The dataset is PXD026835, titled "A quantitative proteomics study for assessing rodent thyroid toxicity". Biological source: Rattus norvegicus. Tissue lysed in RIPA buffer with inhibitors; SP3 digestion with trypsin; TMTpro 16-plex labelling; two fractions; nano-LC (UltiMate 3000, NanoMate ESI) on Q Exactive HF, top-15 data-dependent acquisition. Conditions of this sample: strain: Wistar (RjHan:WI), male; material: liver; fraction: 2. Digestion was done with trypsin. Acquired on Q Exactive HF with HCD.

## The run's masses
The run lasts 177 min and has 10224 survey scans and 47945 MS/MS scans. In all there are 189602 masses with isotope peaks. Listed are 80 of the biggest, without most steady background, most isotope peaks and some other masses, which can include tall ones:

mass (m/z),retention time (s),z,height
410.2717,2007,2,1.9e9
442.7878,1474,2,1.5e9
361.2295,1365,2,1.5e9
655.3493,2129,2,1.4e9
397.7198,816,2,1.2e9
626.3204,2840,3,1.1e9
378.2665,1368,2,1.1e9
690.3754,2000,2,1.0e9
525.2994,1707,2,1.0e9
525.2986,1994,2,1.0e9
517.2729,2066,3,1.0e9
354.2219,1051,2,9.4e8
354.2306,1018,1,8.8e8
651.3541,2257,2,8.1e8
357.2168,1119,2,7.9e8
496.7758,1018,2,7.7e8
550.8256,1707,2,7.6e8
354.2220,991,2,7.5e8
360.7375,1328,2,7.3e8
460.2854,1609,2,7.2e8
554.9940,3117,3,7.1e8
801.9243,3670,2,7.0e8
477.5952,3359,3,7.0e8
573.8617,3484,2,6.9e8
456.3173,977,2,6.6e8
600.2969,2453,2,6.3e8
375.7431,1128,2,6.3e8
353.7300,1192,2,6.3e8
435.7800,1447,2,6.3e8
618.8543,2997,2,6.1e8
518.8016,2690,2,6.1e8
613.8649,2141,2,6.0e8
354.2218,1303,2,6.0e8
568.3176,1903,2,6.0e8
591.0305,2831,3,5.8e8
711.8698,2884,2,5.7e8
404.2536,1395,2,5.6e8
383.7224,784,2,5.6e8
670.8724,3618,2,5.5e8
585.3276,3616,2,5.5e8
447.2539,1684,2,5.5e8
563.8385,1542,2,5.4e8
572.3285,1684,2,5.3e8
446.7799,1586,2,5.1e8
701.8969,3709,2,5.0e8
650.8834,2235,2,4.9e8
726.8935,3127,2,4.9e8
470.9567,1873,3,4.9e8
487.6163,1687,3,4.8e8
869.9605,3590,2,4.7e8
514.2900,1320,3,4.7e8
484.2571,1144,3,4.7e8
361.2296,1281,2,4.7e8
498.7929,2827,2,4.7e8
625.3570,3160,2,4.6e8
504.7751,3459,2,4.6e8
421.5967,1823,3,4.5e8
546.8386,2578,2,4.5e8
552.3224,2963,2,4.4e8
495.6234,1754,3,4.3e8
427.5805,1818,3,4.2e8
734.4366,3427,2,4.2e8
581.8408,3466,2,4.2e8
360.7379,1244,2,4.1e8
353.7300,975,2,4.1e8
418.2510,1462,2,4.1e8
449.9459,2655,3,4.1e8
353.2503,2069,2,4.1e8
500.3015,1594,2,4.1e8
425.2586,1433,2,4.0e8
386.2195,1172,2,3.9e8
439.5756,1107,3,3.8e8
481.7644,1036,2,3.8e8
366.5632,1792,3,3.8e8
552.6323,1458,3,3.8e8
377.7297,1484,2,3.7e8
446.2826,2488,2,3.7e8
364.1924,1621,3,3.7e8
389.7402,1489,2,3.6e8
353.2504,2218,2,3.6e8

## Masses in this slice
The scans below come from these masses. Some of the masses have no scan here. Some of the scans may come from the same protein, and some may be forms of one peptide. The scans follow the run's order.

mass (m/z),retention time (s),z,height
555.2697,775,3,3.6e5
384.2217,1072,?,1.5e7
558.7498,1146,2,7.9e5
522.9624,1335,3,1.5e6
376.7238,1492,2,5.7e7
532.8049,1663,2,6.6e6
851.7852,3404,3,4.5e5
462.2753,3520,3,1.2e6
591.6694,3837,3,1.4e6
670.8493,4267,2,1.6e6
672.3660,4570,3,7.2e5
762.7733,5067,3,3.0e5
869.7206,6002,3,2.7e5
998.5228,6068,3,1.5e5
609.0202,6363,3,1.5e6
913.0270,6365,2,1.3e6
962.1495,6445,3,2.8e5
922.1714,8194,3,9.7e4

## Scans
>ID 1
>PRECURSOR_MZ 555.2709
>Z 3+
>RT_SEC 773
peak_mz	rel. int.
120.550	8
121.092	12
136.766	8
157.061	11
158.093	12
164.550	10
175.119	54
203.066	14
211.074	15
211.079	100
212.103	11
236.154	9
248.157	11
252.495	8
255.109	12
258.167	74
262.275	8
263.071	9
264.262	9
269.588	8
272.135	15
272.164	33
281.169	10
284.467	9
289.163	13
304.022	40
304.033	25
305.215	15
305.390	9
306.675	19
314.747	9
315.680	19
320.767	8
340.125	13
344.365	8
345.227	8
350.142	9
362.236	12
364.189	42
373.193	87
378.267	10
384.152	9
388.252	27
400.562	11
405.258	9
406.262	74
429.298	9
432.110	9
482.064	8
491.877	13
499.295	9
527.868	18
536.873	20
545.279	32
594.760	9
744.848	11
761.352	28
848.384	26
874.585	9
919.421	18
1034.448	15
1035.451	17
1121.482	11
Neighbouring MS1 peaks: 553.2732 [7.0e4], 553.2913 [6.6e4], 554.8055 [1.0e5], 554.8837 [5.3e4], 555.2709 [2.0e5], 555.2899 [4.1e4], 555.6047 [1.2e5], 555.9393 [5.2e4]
Rank 1: [+304.2071]-THSDASSEQQNR (99%)
From: Glucocorticoid receptor (Nr3c1, P06536)
Ion assignments: y1-NH3 158.093 | y1 175.119 | internal SD 203.066 | y2-NH3 272.135 | b2(2+) 272.164 | y2 289.163 | whole tag 305.215 | b3-H2O(2+) 306.675 | b3(2+) 315.680 | internal HSD 340.125 | b4-H2O(2+) 364.189 | b4(2+) 373.193 | a1 378.267 | b1 406.262 | y4 545.279 | y6 761.352 | y7 848.384 | y8 919.421 | y9 1034.448 | y9+i 1035.451 | y10 1121.482

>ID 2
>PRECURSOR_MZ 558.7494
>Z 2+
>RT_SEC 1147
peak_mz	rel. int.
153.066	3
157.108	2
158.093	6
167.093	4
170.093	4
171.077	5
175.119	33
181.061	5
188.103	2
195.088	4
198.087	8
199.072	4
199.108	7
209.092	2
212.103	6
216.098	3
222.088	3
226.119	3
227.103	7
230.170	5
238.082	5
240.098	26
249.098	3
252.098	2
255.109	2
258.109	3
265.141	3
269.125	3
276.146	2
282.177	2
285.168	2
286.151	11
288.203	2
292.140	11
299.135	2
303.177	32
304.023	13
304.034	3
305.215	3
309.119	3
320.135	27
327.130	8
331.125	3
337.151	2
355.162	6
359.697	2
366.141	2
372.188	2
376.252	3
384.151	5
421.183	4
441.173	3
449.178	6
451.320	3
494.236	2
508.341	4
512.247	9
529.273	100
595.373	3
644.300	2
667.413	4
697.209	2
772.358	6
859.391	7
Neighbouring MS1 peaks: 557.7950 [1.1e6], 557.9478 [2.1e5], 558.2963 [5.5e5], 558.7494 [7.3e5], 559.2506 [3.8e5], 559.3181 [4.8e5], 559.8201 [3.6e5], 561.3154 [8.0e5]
Rank 1: [+42.0106]-SQSGADPEQR (99%)
From: Galactose-1-phosphate uridylyltransferase (Galt, P43424)
Ion assignments: y1-H2O 157.108 | y1-NH3 158.093 | y1 175.119 | internal QS-CO 188.103 | internal QS-H2O 198.087 | internal PE-CO 199.108 | internal PE-H2O 209.092 | internal QS 216.098 | internal PE 227.103 | b2-H2O 240.098 | b2 258.109 | y2-H2O 285.168 | y2-NH3 286.151 | y2 303.177 | b3-H2O 327.130 | internal SGAD 331.125 | internal PEQ-H2O 337.151 | internal PEQ 355.162 | b4-H2O 384.151 | y4-NH3 512.247 | y4 529.273 | y5 644.300 | y7 772.358 | y8 859.391

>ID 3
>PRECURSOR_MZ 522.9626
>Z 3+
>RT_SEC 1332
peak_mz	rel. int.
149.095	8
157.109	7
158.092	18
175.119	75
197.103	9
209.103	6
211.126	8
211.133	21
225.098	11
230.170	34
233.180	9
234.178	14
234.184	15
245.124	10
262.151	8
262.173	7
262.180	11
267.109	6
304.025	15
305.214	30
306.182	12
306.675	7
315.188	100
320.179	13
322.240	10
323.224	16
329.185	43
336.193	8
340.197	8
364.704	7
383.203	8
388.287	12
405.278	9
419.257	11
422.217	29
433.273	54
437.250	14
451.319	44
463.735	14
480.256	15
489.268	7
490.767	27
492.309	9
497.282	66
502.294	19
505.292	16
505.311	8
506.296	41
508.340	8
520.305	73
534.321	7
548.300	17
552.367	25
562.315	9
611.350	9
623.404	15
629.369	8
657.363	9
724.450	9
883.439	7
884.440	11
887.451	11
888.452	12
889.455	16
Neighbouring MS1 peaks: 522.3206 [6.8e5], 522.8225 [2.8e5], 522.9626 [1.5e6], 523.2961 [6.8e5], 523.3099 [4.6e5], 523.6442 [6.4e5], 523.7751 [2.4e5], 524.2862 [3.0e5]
Rank 1: [+304.2071]-QSHADTATK[+304.2071] (99%)
From: Eukaryotic translation initiation factor 4E (Eif4e, P63074)
Ion assignments: whole tag 305.214 | b3-H2O(2+) 320.179 | b3(2+) 329.185 | b4(2+) 364.704 | a1 405.278 | b5(2+) 422.217 | b1 433.273 | y1 451.319 | b6-H2O(2+) 463.735 | a2 492.309 | b2-H2O 502.294 | b2 520.305 | y2 552.367 | y3 623.404 | a3 629.369 | b3 657.363 | y4 724.450

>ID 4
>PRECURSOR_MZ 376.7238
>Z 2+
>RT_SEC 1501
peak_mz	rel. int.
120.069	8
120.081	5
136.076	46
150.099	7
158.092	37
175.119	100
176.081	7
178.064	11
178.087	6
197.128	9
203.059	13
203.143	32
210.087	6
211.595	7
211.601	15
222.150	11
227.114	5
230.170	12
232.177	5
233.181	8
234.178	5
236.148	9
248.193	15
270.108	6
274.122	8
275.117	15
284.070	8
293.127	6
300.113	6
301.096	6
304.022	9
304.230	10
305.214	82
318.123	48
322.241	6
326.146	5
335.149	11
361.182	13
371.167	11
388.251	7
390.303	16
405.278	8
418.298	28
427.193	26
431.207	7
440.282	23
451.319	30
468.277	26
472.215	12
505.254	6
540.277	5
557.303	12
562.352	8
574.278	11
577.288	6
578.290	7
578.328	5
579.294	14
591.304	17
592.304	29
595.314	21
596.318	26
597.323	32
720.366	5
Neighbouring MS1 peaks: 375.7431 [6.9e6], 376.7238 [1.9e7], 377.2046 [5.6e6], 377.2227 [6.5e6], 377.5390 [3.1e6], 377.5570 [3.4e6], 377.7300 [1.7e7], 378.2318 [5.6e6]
Rank 1: unknown

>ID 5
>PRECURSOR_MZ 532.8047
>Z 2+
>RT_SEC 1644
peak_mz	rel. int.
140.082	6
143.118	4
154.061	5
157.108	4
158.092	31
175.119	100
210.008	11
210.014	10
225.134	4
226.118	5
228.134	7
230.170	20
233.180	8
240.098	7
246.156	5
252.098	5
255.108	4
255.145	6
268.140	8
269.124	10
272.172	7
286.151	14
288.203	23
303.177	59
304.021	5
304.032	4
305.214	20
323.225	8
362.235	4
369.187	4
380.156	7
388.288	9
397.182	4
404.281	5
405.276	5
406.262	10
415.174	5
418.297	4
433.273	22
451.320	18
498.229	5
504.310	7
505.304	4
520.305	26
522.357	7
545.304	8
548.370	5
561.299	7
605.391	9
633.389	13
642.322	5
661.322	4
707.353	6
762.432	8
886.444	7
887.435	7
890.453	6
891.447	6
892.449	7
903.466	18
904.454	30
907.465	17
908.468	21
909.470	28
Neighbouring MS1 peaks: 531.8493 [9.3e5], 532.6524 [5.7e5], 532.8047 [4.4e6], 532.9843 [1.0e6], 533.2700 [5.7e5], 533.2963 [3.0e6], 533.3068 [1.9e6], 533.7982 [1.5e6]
Rank 1: not identified

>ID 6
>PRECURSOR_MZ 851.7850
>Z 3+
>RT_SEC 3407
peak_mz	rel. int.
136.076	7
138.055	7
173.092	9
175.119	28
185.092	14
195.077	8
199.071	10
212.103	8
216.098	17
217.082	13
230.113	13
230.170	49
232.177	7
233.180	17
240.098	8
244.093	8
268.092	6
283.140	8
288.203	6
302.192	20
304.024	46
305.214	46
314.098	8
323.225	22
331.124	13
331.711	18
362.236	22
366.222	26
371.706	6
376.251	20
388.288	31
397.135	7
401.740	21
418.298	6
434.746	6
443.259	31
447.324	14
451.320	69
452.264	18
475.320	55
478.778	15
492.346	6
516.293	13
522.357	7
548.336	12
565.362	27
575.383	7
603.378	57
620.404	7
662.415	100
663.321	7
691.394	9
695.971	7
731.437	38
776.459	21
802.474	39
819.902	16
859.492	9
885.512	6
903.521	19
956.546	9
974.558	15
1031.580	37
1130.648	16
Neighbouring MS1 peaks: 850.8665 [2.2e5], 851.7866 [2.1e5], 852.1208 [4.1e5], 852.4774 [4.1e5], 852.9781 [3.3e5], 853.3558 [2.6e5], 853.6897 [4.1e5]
Rank 1: [+304.2071]-GIQQATAGVSQDTSENPNK[+304.2071] (99%)
From: Glucocorticoid receptor (Nr3c1, P06536)
Ion assignments: internal AT 173.092 | internal DT-H2O 199.071 | internal NP 212.103 | internal SQ 216.098 | internal DT 217.082 | internal TAG 230.113 | internal QD 244.093 | whole tag 305.214 | internal SQD 331.124 | y3(2+) 331.711 | b1 362.236 | a2 447.324 | y1 451.320 | b2 475.320 | y2-NH3 548.336 | y2 565.362 | a3 575.383 | b3 603.378 | y3 662.415 | b4 731.437 | y4 776.459 | b5 802.474 | b6-H2O 885.512 | b6 903.521 | b7-H2O 956.546 | b7 974.558 | b8 1031.580 | b9 1130.648

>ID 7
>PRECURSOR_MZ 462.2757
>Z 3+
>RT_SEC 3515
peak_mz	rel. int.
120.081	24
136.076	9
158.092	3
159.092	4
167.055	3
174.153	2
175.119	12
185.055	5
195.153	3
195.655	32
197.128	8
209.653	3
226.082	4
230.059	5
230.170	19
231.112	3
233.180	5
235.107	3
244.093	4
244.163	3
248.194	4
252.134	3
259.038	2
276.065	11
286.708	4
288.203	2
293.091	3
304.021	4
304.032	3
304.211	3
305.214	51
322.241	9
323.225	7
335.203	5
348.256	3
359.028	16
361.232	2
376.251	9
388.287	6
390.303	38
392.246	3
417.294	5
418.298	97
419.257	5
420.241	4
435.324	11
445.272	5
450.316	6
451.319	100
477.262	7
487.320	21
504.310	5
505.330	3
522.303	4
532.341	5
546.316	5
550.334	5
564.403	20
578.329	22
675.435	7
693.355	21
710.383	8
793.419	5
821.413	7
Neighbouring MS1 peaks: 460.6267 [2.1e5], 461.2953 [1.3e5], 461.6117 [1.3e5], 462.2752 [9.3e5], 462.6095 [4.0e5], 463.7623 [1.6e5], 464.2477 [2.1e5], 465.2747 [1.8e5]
Rank 1: [+304.2071]-AMAENLK[+304.2071] (40%)
From: Mitochondria-eating protein (Spata18, A0A0H2UHA4), if the peptide is right
Ion assignments: whole tag 305.214 | a1 348.256 | b1 376.251 | y1 451.319 | a3 550.334 | y2 564.403 | b3 578.329 | a5 793.419 | b5 821.413

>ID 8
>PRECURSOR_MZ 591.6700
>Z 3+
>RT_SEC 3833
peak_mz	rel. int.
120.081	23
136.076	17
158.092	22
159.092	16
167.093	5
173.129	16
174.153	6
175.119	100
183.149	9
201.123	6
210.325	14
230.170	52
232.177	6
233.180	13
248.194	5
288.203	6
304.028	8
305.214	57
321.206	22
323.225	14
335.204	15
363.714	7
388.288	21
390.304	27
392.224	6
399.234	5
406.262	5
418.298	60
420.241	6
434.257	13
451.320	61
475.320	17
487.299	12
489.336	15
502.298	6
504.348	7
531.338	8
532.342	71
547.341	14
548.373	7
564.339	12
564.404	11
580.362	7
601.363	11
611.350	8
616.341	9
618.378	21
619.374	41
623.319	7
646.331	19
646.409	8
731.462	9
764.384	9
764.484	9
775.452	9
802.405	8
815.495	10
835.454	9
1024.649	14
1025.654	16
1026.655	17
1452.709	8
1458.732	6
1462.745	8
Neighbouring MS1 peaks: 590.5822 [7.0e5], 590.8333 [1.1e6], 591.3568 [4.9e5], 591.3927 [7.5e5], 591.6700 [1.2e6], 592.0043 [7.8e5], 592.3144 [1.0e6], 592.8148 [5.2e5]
Rank 1: [+304.2071]-K[+304.2071]NFEWVADR (90%)
From: Bifunctional phosphoribosylaminoimidazole carboxylase/phosphoribosylaminoimidazole succinocarboxamide synthetase (Paics, P51583)
Ion assignments: immonium F 120.081 | y1-NH3 158.092 | immonium W 159.092 | y1 175.119 | whole tag 305.214 | b4(2+) 564.339 | y5 646.331

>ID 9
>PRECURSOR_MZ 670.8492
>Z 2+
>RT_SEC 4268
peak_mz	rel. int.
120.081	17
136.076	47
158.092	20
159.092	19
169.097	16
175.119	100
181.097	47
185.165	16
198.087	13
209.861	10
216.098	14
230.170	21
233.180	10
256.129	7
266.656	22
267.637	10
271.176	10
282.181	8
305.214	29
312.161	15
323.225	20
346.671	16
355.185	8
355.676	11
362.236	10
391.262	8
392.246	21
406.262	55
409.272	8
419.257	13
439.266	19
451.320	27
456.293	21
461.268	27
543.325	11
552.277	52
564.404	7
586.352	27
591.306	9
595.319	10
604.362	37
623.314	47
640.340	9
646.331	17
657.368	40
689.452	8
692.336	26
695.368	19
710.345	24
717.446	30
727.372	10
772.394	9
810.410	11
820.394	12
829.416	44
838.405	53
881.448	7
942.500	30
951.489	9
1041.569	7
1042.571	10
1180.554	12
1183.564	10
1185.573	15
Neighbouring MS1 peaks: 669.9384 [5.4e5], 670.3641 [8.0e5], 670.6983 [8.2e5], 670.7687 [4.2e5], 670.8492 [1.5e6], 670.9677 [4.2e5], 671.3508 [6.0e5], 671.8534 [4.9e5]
Rank 1: [+304.2071]-NFEWVADR (98%)
From: Bifunctional phosphoribosylaminoimidazole carboxylase/phosphoribosylaminoimidazole succinocarboxamide synthetase (Paics, P51583)
Ion assignments: immonium F 120.081 | y1-NH3 158.092 | immonium W 159.092 | y1 175.119 | whole tag 305.214 | a1 391.262 | b1 419.257 | y5 646.331 | b3 695.368 | b4 881.448

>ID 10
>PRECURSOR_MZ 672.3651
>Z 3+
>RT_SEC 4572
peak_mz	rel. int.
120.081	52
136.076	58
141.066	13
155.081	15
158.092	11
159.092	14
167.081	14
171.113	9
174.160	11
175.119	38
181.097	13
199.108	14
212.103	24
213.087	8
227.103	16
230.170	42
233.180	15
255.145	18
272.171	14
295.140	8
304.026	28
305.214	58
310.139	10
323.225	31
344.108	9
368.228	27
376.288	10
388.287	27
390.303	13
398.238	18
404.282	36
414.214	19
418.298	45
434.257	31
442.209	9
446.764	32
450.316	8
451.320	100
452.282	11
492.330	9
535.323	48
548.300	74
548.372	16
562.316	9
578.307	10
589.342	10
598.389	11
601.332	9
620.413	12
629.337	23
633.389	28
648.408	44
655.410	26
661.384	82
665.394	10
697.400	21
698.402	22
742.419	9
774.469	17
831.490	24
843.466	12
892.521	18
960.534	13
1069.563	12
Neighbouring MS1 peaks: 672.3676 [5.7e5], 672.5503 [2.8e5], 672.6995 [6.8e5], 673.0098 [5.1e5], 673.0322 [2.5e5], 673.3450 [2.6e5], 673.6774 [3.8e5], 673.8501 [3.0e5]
Rank 1: [+304.2071]-VMLPNSPETLGQATPR (90%)
From: Elongation factor 1-delta (Eef1d, A0A8I6GJH3)
Ion assignments: y1-NH3 158.092 | y1 175.119 | y2-NH3 255.145 | y2 272.171 | whole tag 305.214 | a1 376.288 | b1 404.282 | b2 535.323 | a3 620.413 | y6 629.337 | b3 648.408 | y7 742.419 | y8 843.466 | y10 1069.563

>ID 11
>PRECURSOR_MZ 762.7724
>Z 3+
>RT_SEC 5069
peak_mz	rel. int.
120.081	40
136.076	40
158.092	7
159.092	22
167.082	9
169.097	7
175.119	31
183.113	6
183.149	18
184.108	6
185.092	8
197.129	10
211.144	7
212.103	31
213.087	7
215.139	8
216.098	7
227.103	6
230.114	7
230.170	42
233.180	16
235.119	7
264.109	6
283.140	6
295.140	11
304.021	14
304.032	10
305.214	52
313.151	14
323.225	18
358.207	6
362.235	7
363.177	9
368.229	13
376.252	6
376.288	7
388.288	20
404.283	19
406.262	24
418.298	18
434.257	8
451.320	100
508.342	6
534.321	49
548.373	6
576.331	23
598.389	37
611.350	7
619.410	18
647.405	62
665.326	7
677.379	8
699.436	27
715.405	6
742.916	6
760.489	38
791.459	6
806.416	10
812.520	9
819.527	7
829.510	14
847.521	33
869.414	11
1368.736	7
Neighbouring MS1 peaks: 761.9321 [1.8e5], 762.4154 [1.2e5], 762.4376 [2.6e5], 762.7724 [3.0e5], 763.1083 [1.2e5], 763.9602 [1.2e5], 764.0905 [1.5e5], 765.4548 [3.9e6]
Rank 1: [+304.2071]-TQILSPNTQGELTFK[+304.2071] isolated at M+1 (99%)
From: N-acetylgalactosamine kinase (Galk2, Q5XIG6)
Ion assignments: immonium F 120.081 | internal SP-H2O 167.082 | internal PN-CO 184.108 | internal SP 185.092 | internal LT-H2O 197.129 | internal PN 212.103 | internal LT 215.139 | internal NT 216.098 | internal TQ 230.114 | internal PNT-H2O 295.140 | whole tag 305.214 | internal PNT 313.151 | b1 406.262 | y1 451.320 | b2 534.321 | y2 598.389 | a3 619.410 | b3 647.405 | y3 699.436 | b4 760.489 | y4 812.520 | a5 819.527 | b5-H2O 829.510 | b5 847.521

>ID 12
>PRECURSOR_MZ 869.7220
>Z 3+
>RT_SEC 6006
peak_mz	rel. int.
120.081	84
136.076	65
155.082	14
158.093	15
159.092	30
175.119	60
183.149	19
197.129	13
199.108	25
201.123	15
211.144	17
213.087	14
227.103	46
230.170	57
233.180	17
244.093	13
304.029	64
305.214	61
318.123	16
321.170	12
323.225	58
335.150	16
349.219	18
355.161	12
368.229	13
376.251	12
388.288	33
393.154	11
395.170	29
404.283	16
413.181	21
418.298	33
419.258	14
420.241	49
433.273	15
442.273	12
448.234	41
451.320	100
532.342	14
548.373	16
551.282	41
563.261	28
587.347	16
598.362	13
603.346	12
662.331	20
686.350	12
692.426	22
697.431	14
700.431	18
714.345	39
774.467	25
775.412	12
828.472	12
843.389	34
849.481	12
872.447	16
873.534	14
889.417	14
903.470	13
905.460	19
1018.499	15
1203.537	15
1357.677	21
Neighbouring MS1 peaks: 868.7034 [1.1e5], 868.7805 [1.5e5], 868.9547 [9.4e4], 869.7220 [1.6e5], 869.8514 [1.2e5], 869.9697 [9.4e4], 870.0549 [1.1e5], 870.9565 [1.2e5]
Rank 1: [+304.2071]-DMYEC[+57.0215]SC[+57.0215]PELDQLVDIC[+57.0215]R (99%)
From: N-acetylgalactosamine kinase (Galk2, Q5XIG6)
Ion assignments: immonium Y 136.076 | y1-NH3 158.093 | y1 175.119 | whole tag 305.214 | y2-NH3 318.123 | y2 335.150 | b1 420.241 | y3 448.234 | b2 551.282 | y4 563.261 | y5 662.331 | a3 686.350 | b3 714.345 | y6 775.412 | b4 843.389 | y7 903.470 | y8 1018.499 | y11 1357.677

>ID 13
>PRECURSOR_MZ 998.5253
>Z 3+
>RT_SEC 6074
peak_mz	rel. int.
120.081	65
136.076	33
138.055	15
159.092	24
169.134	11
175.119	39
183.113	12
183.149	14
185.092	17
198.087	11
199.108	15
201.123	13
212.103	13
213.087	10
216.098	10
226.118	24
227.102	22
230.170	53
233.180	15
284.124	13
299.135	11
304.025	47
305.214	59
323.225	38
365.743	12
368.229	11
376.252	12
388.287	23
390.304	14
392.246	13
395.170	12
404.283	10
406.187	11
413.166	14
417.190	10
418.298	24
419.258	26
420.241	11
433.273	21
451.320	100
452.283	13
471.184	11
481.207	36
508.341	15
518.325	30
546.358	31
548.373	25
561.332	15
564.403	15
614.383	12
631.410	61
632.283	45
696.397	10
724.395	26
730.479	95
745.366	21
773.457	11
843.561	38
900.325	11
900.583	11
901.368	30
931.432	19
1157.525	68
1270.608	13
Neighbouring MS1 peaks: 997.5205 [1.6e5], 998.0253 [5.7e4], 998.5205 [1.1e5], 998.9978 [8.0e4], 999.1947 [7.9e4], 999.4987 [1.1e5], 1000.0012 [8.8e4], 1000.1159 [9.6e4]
Rank 1: [+304.2071]-NVLVIGTTGSQTTFLPEGELPEC[+57.0215]AR (99%)
From: DNA damage inducible 1 homolog 2 (Ddi2, A0A8I5Y0Y2)
Ion assignments: immonium F 120.081 | y1 175.119 | internal PEG 284.124 | whole tag 305.214 | y3 406.187 | internal PEGE 413.166 | b1 419.258 | b2 518.325 | b3-NH3 614.383 | b3 631.410 | y5 632.283 | b4 730.479 | y6 745.366 | b5 843.561 | b6 900.583 | y8 931.432 | y10 1157.525 | y11 1270.608

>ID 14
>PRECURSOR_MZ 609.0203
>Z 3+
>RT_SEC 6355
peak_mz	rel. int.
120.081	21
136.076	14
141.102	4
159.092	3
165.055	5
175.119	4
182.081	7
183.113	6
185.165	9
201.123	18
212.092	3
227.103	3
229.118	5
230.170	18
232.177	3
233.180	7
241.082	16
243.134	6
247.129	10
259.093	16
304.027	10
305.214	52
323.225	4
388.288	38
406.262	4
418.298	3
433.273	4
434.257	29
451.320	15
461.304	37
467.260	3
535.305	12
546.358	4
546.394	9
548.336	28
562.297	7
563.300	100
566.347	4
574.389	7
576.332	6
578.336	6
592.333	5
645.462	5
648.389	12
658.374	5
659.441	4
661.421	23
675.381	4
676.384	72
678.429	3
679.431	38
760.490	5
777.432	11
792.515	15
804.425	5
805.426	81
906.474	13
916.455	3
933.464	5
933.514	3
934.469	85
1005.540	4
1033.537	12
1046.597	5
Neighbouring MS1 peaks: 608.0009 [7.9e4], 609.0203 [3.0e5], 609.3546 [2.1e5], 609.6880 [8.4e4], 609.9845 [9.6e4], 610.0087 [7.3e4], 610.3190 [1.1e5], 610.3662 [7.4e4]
Rank 1: [+304.2071]-EELEEVIK[+304.2071]DI (99%)
From: Proteasome subunit alpha type-5 (Psma5, P34064)
Ion assignments: y2-H2O 229.118 | internal EE-H2O 241.082 | internal EL 243.134 | y2 247.129 | internal EE 259.093 | whole tag 305.214 | a1 406.262 | b1 434.257 | a2 535.305 | internal IK[+304.2071] 546.394 | internal K[+304.2071]D 548.336 | b2 563.300 | internal VIK[+304.2071] 645.462 | a3 648.389 | b3-H2O 658.374 | y3-H2O 661.421 | b3 676.384 | y3 679.431 | internal VIK[+304.2071]D 760.490 | a4 777.432 | y4 792.515 | b4 805.426 | a5 906.474 | b5-H2O 916.455 | b5 934.469 | a6 1005.540 | b6 1033.537

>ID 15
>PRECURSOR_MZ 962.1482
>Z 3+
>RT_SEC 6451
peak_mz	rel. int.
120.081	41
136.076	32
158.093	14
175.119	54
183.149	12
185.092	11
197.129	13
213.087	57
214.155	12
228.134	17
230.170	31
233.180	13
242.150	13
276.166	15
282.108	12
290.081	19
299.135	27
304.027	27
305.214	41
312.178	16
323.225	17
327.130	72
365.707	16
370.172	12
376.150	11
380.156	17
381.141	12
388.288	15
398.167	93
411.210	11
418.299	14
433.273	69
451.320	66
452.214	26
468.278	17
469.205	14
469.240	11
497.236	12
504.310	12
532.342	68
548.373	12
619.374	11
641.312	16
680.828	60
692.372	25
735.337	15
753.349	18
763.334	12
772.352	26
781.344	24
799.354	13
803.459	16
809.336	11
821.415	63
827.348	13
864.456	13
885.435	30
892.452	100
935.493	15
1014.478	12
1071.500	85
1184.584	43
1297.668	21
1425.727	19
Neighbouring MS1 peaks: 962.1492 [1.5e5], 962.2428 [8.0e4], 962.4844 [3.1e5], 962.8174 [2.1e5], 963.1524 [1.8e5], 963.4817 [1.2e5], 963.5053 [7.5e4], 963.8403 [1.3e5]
Rank 1: [+304.2071]-QVC[+57.0215]EAAPDNAVQLLGELMNQSHR (99%)
From: N-acetylgalactosamine kinase (Galk2, Q5XIG6)
Ion assignments: y1-NH3 158.093 | y1 175.119 | whole tag 305.214 | y2 312.178 | internal PDN 327.130 | internal APDN 398.167 | b1 433.273 | internal PDNAV 497.236 | b2 532.342 | y5 641.312 | b3 692.372 | y6 772.352 | b4 821.415 | a5 864.456 | y7 885.435 | b5 892.452 | y8 1014.478 | y9 1071.500 | y10 1184.584 | y11 1297.668 | y12 1425.727

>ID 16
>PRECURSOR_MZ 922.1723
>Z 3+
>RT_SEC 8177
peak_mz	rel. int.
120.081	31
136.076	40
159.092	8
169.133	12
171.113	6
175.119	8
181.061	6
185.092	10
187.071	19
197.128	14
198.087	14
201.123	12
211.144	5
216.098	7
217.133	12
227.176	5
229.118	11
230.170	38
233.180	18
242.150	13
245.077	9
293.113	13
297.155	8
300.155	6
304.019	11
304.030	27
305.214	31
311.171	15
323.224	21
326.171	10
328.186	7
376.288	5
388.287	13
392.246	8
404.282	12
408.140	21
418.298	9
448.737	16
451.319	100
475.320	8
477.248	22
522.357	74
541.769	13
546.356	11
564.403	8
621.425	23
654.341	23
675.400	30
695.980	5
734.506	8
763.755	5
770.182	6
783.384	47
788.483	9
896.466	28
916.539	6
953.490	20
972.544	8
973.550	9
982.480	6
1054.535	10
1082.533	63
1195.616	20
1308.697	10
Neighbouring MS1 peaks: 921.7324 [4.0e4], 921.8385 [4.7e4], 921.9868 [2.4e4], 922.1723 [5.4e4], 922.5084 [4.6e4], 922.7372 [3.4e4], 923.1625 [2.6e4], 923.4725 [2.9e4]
Rank 1: no confident match

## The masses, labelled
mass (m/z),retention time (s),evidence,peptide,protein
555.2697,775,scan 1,[+304.2071]-THSDASSEQQNR,Nr3c1
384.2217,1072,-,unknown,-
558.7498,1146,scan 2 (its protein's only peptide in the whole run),[+42.0106]-SQSGADPEQR,Galt (rests on one peptide)
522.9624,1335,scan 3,[+304.2071]-QSHADTATK[+304.2071],Eif4e
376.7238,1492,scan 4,unknown,-
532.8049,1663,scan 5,unknown,-
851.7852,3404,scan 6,[+304.2071]-GIQQATAGVSQDTSENPNK[+304.2071],Nr3c1
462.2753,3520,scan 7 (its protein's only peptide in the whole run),[+304.2071]-AMAENLK[+304.2071] (only a guess),"Spata18, if the peptide is right (rests on one peptide)"
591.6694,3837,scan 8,[+304.2071]-K[+304.2071]NFEWVADR,Paics
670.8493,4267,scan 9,[+304.2071]-NFEWVADR,Paics
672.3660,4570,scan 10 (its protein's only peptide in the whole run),[+304.2071]-VMLPNSPETLGQATPR,Eef1d (rests on one peptide)
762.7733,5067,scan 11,[+304.2071]-TQILSPNTQGELTFK[+304.2071] isolated at M+1,Galk2
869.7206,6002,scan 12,[+304.2071]-DMYEC[+57.0215]SC[+57.0215]PELDQLVDIC[+57.0215]R,Galk2
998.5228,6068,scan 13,[+304.2071]-NVLVIGTTGSQTTFLPEGELPEC[+57.0215]AR,Ddi2
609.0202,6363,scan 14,[+304.2071]-EELEEVIK[+304.2071]DI,Psma5
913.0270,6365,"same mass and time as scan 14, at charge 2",[+304.2071]-EELEEVIK[+304.2071]DI,Psma5
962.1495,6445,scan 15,[+304.2071]-QVC[+57.0215]EAAPDNAVQLLGELMNQSHR,Galk2
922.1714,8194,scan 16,unknown,-

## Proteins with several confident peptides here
- Scans 1 and 6: 2 peptides of Glucocorticoid receptor (Nr3c1, P06536). These scans cover residues 180-191 and 518-536 of its 795 residues.
- Scans 8 and 9: 2 peptides of Bifunctional phosphoribosylaminoimidazole carboxylase/phosphoribosylaminoimidazole succinocarboxamide synthetase (Paics, P51583). These scans cover residues 247-255 of its 425 residues.
- Scans 11, 12 and 15: 3 peptides of N-acetylgalactosamine kinase (Galk2, Q5XIG6). These scans cover residues 313-327, 347-369 and 373-390 of its 458 residues.